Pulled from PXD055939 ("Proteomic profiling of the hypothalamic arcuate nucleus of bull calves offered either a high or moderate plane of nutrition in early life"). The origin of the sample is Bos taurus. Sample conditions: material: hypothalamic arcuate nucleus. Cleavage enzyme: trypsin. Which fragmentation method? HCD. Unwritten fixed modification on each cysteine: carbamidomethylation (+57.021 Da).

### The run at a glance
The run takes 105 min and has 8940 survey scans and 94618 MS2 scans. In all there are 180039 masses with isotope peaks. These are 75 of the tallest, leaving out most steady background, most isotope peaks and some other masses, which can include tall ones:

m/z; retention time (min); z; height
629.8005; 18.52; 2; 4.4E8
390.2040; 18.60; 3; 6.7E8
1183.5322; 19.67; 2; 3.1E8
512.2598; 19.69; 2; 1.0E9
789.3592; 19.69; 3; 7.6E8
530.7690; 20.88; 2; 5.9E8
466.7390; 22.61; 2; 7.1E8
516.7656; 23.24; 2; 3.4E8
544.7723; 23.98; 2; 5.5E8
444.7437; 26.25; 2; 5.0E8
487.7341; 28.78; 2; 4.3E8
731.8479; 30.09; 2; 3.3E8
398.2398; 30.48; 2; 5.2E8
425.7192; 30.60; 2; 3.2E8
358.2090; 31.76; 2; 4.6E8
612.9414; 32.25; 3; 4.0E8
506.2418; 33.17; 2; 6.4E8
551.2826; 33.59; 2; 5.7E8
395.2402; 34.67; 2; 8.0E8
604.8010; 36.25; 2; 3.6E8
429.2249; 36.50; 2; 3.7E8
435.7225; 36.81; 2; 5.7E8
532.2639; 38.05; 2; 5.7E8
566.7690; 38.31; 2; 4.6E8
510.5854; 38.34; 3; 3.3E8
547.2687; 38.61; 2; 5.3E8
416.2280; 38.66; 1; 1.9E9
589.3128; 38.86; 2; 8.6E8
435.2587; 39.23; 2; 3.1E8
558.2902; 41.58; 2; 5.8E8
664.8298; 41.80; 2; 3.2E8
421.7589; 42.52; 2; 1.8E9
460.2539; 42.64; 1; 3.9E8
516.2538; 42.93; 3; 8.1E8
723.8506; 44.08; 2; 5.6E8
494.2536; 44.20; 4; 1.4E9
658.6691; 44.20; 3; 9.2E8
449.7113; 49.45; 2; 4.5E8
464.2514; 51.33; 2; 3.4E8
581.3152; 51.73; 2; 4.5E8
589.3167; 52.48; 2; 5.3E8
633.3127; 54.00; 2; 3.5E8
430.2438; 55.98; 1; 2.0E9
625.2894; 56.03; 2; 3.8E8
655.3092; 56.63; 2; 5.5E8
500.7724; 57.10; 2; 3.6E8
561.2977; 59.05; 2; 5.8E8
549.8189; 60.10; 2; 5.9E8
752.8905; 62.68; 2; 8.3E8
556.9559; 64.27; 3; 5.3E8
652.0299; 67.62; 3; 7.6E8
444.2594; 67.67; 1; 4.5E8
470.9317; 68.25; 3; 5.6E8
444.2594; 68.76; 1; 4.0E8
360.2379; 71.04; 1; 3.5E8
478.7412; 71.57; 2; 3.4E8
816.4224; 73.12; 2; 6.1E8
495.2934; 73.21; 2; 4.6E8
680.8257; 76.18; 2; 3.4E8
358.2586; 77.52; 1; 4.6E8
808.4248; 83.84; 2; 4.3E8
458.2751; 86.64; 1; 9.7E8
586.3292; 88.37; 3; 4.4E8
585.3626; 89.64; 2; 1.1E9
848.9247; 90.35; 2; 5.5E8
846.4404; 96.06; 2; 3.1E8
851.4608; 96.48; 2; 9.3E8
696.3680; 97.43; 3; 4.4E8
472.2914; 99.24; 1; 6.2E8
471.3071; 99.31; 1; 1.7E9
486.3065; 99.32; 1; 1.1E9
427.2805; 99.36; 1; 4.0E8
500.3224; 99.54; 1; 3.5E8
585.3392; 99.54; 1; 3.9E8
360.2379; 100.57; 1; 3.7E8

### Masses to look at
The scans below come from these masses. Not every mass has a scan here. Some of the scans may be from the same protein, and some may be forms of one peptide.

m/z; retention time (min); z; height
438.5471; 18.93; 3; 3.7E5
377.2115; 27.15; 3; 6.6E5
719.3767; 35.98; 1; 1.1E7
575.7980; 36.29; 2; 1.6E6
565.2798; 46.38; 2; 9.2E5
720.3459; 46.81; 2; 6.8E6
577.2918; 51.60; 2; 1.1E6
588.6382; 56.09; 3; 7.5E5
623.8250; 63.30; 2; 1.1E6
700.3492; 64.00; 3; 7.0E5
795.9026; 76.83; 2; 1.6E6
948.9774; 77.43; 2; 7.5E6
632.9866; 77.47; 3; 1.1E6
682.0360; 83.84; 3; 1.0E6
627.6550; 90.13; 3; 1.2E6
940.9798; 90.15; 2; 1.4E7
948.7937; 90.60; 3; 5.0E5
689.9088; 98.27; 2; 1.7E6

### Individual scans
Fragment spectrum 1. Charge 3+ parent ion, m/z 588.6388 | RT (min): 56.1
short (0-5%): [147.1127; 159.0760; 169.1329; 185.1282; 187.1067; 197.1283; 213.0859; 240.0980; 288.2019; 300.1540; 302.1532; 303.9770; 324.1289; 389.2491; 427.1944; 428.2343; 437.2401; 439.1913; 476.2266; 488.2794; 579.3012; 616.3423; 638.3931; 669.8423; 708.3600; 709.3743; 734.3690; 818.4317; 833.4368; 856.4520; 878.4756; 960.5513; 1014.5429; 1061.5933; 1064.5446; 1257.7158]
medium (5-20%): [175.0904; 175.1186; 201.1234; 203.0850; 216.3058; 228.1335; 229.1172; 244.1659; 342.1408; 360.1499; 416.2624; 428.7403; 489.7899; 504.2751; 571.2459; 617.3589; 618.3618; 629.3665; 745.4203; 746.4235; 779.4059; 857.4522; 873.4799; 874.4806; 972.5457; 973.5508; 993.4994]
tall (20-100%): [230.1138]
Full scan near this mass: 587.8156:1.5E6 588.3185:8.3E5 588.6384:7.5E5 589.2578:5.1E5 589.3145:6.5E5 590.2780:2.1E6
Likeliest peptide: ASSTCPVTFENVKVPK [90%]
Protein: Short/branched chain specific acyl-CoA dehydrogenase, mitochondrial (ACADSB, Q5EAD4)
Interpreted peaks:
y1+	147.1127
b2+	159.0760
y2+	244.1659
y11++	629.3665
y12++	709.3743
y8+	960.5513
y9+	1061.5933
y11+	1257.7158
Apparently also in the isolation window: LADVYQAELR (2+, m/z 589.31): y1+ 175.1186, b2+ 185.1282, y2+ 288.2019, b3+ 300.1540, y4+ 488.2794, y5+ 616.3423, y6+ 779.4059, y7+ 878.4756, y8+ 993.4994

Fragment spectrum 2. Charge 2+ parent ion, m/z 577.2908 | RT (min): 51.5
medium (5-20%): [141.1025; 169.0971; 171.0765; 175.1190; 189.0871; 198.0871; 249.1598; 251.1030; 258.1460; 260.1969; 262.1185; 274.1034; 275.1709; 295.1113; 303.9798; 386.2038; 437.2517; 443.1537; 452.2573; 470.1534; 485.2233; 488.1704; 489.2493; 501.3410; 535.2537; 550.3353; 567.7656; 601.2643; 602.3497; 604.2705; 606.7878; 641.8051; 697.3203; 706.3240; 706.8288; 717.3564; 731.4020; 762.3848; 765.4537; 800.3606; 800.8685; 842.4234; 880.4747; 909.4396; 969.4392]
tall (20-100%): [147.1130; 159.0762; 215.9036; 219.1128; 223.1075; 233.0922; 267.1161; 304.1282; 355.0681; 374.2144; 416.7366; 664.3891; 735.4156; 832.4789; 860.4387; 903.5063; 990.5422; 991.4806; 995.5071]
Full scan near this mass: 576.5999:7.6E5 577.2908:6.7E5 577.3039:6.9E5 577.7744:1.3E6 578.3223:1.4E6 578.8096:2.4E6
Likeliest peptide: SADDTYLQLK [90%]
Protein: Pleckstrin homology domain-containing family A member 7 (PLEKHA7, A0A3Q1LRZ5)
Interpreted peaks:
y1+	147.1130
b2+	159.0762
y2+	260.1969
b3+	274.1034
y8-H2O++	489.2493
y4+	501.3410
y6+	765.4537
y7+	880.4747
y8+	995.5071
Apparently also in the isolation window: YSAPANLYVR (2+, m/z 577.30): y1+ 175.1190, b2+ 251.1030, y3+ 437.2517, y4+ 550.3353, b6+ 604.2705, b7+ 717.3564, y6+ 735.4156, y8+ 903.5063, y9+ 990.5422

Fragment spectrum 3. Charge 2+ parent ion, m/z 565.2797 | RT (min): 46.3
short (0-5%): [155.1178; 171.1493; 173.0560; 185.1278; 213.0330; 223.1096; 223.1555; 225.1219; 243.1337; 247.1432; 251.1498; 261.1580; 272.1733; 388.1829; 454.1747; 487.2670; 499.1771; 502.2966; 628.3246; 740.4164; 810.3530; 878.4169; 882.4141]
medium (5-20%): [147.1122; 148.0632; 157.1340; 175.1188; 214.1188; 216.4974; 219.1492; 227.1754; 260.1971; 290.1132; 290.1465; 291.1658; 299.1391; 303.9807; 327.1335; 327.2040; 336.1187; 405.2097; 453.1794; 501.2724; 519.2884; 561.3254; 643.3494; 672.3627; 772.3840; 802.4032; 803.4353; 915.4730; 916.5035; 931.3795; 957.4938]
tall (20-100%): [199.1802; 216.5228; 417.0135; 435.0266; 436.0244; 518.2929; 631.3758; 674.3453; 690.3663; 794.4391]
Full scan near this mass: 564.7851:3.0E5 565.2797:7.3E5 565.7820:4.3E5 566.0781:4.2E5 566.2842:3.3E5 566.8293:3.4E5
Likeliest peptide: GDYYIINGSK [99%]
Protein: Short/branched chain specific acyl-CoA dehydrogenase, mitochondrial (ACADSB, Q5EAD4)
Interpreted peaks:
y1+	147.1122
b2+	173.0560
y3+	291.1658
b3+	336.1187
y4-NH3+	388.1829
y4+	405.2097
b4+	499.1771
y5+	518.2929
y6+	631.3758
y7+	794.4391
y8+	957.4938
Apparently also in the isolation window: VNLQGDIVDR (2+, m/z 564.80): y1+ 175.1188, b2+ 214.1188, y2+ 290.1465, b3+ 327.2040, y4+ 502.2966, y6+ 674.3453, y7+ 802.4032

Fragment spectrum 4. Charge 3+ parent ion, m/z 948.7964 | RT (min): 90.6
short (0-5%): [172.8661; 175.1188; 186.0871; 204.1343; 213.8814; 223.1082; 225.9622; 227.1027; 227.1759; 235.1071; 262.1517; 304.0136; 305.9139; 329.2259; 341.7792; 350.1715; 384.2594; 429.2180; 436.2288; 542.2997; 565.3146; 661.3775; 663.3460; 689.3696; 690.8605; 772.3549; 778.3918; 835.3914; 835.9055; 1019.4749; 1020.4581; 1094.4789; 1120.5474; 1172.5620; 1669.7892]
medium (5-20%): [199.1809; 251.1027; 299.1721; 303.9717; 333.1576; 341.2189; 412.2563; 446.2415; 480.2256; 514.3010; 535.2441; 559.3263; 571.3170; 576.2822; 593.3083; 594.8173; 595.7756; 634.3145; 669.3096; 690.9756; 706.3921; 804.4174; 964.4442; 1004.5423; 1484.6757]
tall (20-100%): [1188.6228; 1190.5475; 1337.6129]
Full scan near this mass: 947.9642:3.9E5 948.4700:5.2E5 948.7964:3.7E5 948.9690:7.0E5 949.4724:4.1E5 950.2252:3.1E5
Likeliest peptide: SYVSEPELATFSGDTAPSSLGLVGSESR as its M+1 isotope [90%]
Protein: Pleckstrin homology domain-containing family A member 7 (PLEKHA7, A0A3Q1LRZ5)
Interpreted peaks:
y1+	175.1188
a2+	223.1082
b2+	251.1027
y2+	262.1517
b3+	350.1715
y5+	535.2441
y12++	594.8173
y6+	634.3145
y8+	804.4174
y10+	1004.5423
y12+	1188.6228

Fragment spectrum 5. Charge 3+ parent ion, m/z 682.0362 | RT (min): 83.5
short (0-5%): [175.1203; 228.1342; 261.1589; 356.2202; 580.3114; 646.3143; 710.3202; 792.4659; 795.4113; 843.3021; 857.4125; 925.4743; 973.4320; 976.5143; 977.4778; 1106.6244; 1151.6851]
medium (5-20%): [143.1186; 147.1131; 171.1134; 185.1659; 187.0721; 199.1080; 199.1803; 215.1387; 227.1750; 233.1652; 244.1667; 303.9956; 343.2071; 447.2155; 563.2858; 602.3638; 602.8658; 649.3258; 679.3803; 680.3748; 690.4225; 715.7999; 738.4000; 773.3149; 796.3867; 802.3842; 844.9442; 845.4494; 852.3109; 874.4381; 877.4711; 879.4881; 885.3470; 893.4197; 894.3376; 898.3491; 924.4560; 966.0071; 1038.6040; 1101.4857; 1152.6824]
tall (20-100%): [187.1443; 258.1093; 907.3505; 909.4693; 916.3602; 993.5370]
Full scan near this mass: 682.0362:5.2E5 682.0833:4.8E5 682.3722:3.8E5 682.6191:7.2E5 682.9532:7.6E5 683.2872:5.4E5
Likeliest peptide: LLEVDNRVVLPM(ox)EMTIR [80%]; LLEVDNRVVLPMEM(ox)TIR [15%]
Localization is not certain.
Protein: Cytochrome c oxidase subunit 2 (MT-CO2, P68530)
Interpreted peaks (first sequence):
y1+	175.1203
a2+	199.1803
b2+	227.1750
b3+	356.2202
y7++	447.2155
y5+	649.3258
y13++	795.4113
y14++	844.9442
y14++ 13C	845.4494
y15-CH4SO++	877.4711
y7+	893.4197
y15++	909.4693
y16++	966.0071
b9+	1038.6040
b10+	1151.6851

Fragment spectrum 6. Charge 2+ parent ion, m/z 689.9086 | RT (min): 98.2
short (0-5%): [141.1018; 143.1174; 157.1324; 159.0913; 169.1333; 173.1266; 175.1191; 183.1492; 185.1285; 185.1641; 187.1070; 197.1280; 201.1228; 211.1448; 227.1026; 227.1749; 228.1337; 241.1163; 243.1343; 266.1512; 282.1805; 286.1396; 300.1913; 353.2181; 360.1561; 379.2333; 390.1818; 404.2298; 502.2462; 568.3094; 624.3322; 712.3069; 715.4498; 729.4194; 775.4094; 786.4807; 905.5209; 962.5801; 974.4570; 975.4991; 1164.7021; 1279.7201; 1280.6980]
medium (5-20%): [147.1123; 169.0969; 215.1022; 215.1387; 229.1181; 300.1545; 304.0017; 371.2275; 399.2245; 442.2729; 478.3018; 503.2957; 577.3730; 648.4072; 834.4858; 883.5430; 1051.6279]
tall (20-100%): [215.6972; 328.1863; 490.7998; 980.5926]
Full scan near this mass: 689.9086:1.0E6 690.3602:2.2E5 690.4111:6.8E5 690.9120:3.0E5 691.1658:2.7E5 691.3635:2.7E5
Likeliest peptide: VDLAPPALVVAWK [99%]
Protein: Guanine nucleotide-binding protein-like 1 (GNL1, A0A3Q1MEA6)
Interpreted peaks:
int. AP-CO	141.1018
y1+	147.1123
int. LA-CO	157.1324
W immonium	159.0913
int. AP	169.0969
int. LA	185.1285
a2+	187.1070
int. DL-CO	201.1228
b2+	215.1022
int. DL	229.1181
int. APP	266.1512
int. LAP	282.1805
int. DLA	300.1545
a3+	300.1913
b3+	328.1863
a4+	371.2275
int. LAPP	379.2333
b4+	399.2245
y3+	404.2298
y8++	442.2729
int. PPALV	478.3018
y9++	490.7998
y4+	503.2957
int. PPALVV	577.3730
y6+	715.4498
y7+	786.4807
y8+	883.5430
y9+	980.5926
y10+	1051.6279
y11+	1164.7021

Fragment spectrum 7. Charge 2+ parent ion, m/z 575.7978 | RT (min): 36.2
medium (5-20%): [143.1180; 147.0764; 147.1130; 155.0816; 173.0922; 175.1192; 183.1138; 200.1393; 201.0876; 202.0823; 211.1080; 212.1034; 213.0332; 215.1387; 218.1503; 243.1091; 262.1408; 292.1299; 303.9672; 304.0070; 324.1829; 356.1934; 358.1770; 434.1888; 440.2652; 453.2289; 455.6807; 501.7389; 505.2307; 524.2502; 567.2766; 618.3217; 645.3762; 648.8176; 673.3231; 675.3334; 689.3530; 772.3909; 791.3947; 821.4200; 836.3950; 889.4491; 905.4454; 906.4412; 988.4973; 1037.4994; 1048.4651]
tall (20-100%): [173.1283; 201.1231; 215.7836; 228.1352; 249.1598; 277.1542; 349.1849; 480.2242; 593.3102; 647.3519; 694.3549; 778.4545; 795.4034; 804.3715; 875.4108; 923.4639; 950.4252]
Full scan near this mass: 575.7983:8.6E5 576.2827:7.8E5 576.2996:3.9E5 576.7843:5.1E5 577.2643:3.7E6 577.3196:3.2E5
Likeliest peptide: LNQTTLMSSR [99%]
Protein: Cytochrome c oxidase subunit 2 (MT-CO2, P68530)
Interpreted peaks:
y1+	175.1192
a2+	200.1393
b2-NH3+	211.1080
b2+	228.1352
y3+	349.1849
b3+	356.1934
y8-H2O++	453.2289
y4+	480.2242
y5+	593.3102
y6+	694.3549
y7+	795.4034
b8+	889.4491
y8-H2O+	905.4454
y8-NH3+	906.4412
y8+	923.4639
y9+	1037.4994

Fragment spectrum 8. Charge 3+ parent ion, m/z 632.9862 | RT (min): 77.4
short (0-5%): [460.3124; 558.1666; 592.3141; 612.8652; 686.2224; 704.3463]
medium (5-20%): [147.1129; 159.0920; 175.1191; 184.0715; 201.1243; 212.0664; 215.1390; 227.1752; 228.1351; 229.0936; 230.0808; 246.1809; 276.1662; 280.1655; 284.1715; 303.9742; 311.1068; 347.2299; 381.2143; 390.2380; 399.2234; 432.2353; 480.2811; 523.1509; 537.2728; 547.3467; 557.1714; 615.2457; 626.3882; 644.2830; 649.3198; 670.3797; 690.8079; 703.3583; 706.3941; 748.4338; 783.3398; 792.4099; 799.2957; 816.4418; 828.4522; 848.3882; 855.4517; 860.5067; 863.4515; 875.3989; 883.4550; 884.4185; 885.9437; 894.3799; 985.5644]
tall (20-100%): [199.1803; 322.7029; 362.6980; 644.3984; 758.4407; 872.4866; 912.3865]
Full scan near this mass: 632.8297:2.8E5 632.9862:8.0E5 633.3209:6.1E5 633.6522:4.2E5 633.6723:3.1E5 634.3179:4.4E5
Likeliest peptide: ILYM(ox)MDEINNPSLTVK [85%]; ILYMM(ox)DEINNPSLTVK [15%]
Localization is not certain.
Protein: Cytochrome c oxidase subunit 2 (MT-CO2, P68530)
Interpreted peaks (first sequence):
y1+	147.1129
a2+	199.1803
int. SL	201.1243
int. LT	215.1390
b2+	227.1752
int. IN	228.1351
int. NN	229.0936
y2+	246.1809
int. YM(ox)	311.1068
y6++	322.7029
y3+	347.2299
b3+	390.2380
int. PSLT	399.2234
y4+	460.3124
int. M(ox)MDE	523.1509
b4+	537.2728
y5+	547.3467
int. YM(ox)MD	557.1714
y6-H2O+	626.3882
y6+	644.3984
y7+	758.4407
b6+	783.3398
b7-CH4SO+	848.3882
y8-NH3+	855.4517
y8+	872.4866
b7-H2O+	894.3799
b7+	912.3865
y9+	985.5644

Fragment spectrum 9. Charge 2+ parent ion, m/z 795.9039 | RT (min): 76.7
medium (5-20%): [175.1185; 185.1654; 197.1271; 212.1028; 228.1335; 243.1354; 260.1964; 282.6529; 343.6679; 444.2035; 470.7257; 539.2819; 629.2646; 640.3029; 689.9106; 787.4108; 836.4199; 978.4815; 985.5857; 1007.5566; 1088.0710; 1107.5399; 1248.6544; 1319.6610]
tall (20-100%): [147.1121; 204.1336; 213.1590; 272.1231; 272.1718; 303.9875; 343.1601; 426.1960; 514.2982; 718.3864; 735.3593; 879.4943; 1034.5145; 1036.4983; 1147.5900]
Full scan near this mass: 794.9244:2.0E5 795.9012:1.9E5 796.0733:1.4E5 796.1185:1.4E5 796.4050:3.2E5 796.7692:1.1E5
Likeliest peptide: DGVATIGCVGFPNVGK [99%]
Protein: Guanine nucleotide-binding protein-like 1 (GNL1, A0A3Q1MEA6)
Interpreted peaks:
y1+	147.1121
y2+	204.1336
int. PN	212.1028
int. GVA	228.1335
b3+	272.1231
b4+	343.1601
b5-H2O+	426.1960
b5+	444.2035
y5+	514.2982
b6-H2O+	539.2819
y7+	718.3864
y10+	1034.5145
y11+	1147.5900
y13+	1319.6610

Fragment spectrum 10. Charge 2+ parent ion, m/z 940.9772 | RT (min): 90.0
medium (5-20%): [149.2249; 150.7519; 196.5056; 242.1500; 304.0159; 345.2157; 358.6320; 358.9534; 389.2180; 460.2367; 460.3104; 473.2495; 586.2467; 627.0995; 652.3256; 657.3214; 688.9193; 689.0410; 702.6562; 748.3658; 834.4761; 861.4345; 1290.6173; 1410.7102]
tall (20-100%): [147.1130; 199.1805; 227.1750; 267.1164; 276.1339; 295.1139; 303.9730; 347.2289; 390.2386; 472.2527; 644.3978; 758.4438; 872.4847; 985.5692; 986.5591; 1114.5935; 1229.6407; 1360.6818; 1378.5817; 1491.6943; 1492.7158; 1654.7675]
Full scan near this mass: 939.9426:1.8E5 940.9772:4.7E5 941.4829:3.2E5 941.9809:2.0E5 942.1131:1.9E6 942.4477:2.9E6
Compared with scan 8, the neutral mass is about 16.00 Da lighter. The peaks in common include scan 8's b3+, y1+, y3+, y4+, y6+, y7+, y8+ and y9+.
Likeliest peptide: ILYMMDEINNPSLTVK [99%]
Protein: Cytochrome c oxidase subunit 2 (MT-CO2, P68530)
Interpreted peaks:
y1+	147.1130
a2+	199.1805
b2+	227.1750
int. YM-CO	267.1164
int. YM	295.1139
y3+	347.2289
b3+	390.2386
y4+	460.3104
y6+	644.3978
b5+	652.3256
y7+	758.4438
y8+	872.4847
y9+	985.5692
y10+	1114.5935
y11+	1229.6407
y12+	1360.6818
y13+	1491.6943
y14+	1654.7675

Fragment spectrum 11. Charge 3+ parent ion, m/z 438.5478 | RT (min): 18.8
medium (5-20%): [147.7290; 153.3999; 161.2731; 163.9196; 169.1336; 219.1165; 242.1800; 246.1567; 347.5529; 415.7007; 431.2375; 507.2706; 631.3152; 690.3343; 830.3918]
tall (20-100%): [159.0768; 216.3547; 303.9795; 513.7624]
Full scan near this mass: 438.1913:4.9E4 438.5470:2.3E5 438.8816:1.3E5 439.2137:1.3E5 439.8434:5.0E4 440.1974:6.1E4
Likeliest peptide: TGEPVNSGHM(ox)IR [90%]
Protein: Pleckstrin homology domain-containing family A member 7 (PLEKHA7, A0A3Q1LRZ5)
Interpreted peaks:
b2+	159.0768
y7++	415.7007
y9++	513.7624
y7+	830.3918

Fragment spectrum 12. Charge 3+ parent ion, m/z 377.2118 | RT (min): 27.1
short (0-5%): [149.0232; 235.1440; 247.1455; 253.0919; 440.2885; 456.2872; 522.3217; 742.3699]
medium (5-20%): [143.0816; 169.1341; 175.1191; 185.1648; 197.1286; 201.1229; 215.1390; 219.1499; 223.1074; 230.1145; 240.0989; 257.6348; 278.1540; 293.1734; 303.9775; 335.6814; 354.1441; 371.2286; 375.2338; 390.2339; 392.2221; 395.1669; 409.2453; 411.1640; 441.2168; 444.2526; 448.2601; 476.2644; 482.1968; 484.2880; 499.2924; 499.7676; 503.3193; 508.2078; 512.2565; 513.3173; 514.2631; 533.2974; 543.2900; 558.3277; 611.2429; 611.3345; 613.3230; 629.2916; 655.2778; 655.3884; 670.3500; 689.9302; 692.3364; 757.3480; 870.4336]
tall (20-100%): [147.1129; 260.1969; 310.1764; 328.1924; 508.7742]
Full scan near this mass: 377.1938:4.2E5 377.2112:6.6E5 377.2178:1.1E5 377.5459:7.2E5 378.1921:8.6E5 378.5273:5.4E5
Likeliest peptide: LERDVEQLK [99%]
Protein: Pleckstrin homology domain-containing family A member 7 (PLEKHA7, A0A3Q1LRZ5)
Interpreted peaks:
y1+	147.1129
a2+	215.1390
b4++	257.6348
y2+	260.1969
y3-NH3+	371.2286
y7++	444.2526
y4-H2O+	499.2924
y8-H2O++	499.7676
y8++	508.7742
b4+	514.2631
b6+	742.3699
b7+	870.4336
Apparently also in the isolation window: TDHGAEIVYK (3+, m/z 378.19): y2+ 310.1764, b3+ 354.1441, y3+ 409.2453, b4+ 411.1640, b5+ 482.1968, b6+ 611.2429

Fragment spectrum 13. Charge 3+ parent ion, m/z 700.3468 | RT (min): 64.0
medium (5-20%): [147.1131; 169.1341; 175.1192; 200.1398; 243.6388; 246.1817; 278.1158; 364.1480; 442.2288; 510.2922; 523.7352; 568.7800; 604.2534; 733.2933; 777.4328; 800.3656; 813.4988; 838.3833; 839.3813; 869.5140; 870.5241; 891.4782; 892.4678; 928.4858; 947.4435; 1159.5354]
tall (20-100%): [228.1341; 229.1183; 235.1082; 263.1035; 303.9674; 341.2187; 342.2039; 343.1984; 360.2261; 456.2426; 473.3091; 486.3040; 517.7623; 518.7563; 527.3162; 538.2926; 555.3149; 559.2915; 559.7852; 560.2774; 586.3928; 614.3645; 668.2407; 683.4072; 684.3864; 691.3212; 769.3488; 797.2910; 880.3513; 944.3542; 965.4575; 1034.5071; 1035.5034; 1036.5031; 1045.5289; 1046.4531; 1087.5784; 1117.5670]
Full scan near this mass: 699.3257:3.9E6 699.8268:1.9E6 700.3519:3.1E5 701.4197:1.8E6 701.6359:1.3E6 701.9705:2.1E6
Likeliest peptide: QGPSQHLSFPENYQTLPR [90%]
Protein: Pleckstrin homology domain-containing family A member 7 (PLEKHA7, A0A3Q1LRZ5)
Interpreted peaks:
y1+	175.1192
y4+	486.3040
y9++	559.2915
y5+	614.3645
y6+	777.4328
y7+	891.4782
b9-NH3+	965.4575
y9+	1117.5670

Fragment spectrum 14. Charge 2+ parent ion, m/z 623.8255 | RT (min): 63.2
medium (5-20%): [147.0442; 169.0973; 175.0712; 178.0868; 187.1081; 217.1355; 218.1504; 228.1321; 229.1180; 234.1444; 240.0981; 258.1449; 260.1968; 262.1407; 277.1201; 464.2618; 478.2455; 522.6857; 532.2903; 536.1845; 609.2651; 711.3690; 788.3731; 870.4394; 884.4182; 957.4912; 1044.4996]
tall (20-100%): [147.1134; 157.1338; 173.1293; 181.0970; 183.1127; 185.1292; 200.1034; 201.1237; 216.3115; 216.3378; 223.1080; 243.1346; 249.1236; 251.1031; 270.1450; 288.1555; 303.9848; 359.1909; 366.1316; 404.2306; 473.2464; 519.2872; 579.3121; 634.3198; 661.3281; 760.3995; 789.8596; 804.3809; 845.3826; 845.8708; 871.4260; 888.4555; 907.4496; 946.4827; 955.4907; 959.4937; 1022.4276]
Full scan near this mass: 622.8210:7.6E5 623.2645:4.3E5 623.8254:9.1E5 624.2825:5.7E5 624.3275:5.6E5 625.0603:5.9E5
Likeliest peptide: SSLAQVEQWAK [99%]
Protein: Pleckstrin homology domain-containing family A member 7 (PLEKHA7, A0A3Q1LRZ5)
Interpreted peaks:
y1+	147.1134
b2+	175.0712
y2-NH3+	201.1237
y2+	218.1504
b3-H2O+	270.1450
b3+	288.1555
b4+	359.1909
y3+	404.2306
y4+	532.2903
y5+	661.3281
y6+	760.3995
y7-H2O+	870.4394
y7-NH3+	871.4260
y7+	888.4555
y8+	959.4937

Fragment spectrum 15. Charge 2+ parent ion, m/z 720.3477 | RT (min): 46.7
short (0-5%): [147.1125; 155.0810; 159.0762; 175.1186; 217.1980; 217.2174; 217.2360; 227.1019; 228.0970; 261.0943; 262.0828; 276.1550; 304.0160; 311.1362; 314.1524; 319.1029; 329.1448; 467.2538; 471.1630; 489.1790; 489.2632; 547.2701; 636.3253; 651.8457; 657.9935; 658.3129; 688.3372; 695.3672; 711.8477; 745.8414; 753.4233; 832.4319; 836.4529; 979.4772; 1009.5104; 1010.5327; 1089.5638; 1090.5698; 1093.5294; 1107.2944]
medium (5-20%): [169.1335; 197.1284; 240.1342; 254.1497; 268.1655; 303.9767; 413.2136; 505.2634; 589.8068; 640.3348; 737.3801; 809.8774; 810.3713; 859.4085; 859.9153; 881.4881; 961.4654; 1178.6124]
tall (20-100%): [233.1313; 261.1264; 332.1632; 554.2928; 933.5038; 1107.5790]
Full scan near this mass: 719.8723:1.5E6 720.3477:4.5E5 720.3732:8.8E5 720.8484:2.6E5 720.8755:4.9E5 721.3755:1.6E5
Against scan 1, the neutral mass is about 324.21 Da lighter. The peaks in common include that scan's b2+ and y1+. Moved by the same mass, divided by the ion's charge: that scan's y9+ to 737.3801 (y6+ here), y11+ to 933.5038 (y8+ here), y11++ to 467.2538 (y8++ here), y12++ to 547.2701 (y9++ here).
Likeliest peptide: ASSTCPVTFENVK [90%]
Protein: Short/branched chain specific acyl-CoA dehydrogenase, mitochondrial (ACADSB, Q5EAD4)
Interpreted peaks:
y1+	147.1125
b2+	159.0762
b3-H2O+	228.0970
b4-H2O+	329.1448
y8++	467.2538
b5-H2O+	489.1790
y4+	489.2632
y9++	547.2701
y6+	737.3801
y7+	836.4529
y8+	933.5038
y9+	1093.5294

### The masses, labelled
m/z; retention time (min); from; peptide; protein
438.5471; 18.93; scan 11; TGEPVNSGHM(ox)IR; PLEKHA7
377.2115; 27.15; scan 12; LERDVEQLK; PLEKHA7
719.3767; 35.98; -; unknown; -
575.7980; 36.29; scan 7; LNQTTLMSSR; MT-CO2
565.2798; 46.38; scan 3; GDYYIINGSK; ACADSB
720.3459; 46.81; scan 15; ASSTCPVTFENVK; ACADSB
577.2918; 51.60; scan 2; SADDTYLQLK; PLEKHA7
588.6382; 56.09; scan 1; ASSTCPVTFENVKVPK; ACADSB
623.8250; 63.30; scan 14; SSLAQVEQWAK; PLEKHA7
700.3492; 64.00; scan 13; QGPSQHLSFPENYQTLPR; PLEKHA7
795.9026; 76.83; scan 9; DGVATIGCVGFPNVGK; GNL1
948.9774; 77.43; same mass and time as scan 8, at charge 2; ILYM(ox)MDEINNPSLTVK (site uncertain); MT-CO2
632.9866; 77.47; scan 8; ILYM(ox)MDEINNPSLTVK (site uncertain); MT-CO2
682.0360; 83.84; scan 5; LLEVDNRVVLPM(ox)EMTIR (site uncertain); MT-CO2
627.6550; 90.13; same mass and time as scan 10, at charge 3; ILYMMDEINNPSLTVK; MT-CO2
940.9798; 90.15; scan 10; ILYMMDEINNPSLTVK; MT-CO2
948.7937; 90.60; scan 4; SYVSEPELATFSGDTAPSSLGLVGSESR as its M+1 isotope; PLEKHA7
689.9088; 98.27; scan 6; VDLAPPALVVAWK; GNL1

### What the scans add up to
- Scans 1, 3 and 15: 3 peptides of Short/branched chain specific acyl-CoA dehydrogenase, mitochondrial (ACADSB, Q5EAD4). These scans cover residues 196-205 and 257-272 of its 432 residues.
- Scans 2, 4, 11, 12, 13 and 14: 6 peptides of Pleckstrin homology domain-containing family A member 7 (PLEKHA7, A0A3Q1LRZ5). These scans cover residues 82-93, 466-476, 494-511, 687-696, 817-825 and 1019-1046 of its 1333 residues.
- Scans 5, 7, 8 and 10: 3 peptides of Cytochrome c oxidase subunit 2 (MT-CO2, P68530). These scans cover residues 83-98, 135-151 and 179-188 of its 227 residues.
- Scans 6 and 9: 2 peptides of Guanine nucleotide-binding protein-like 1 (GNL1, A0A3Q1MEA6). These scans cover residues 241-253 and 372-387 of its 621 residues.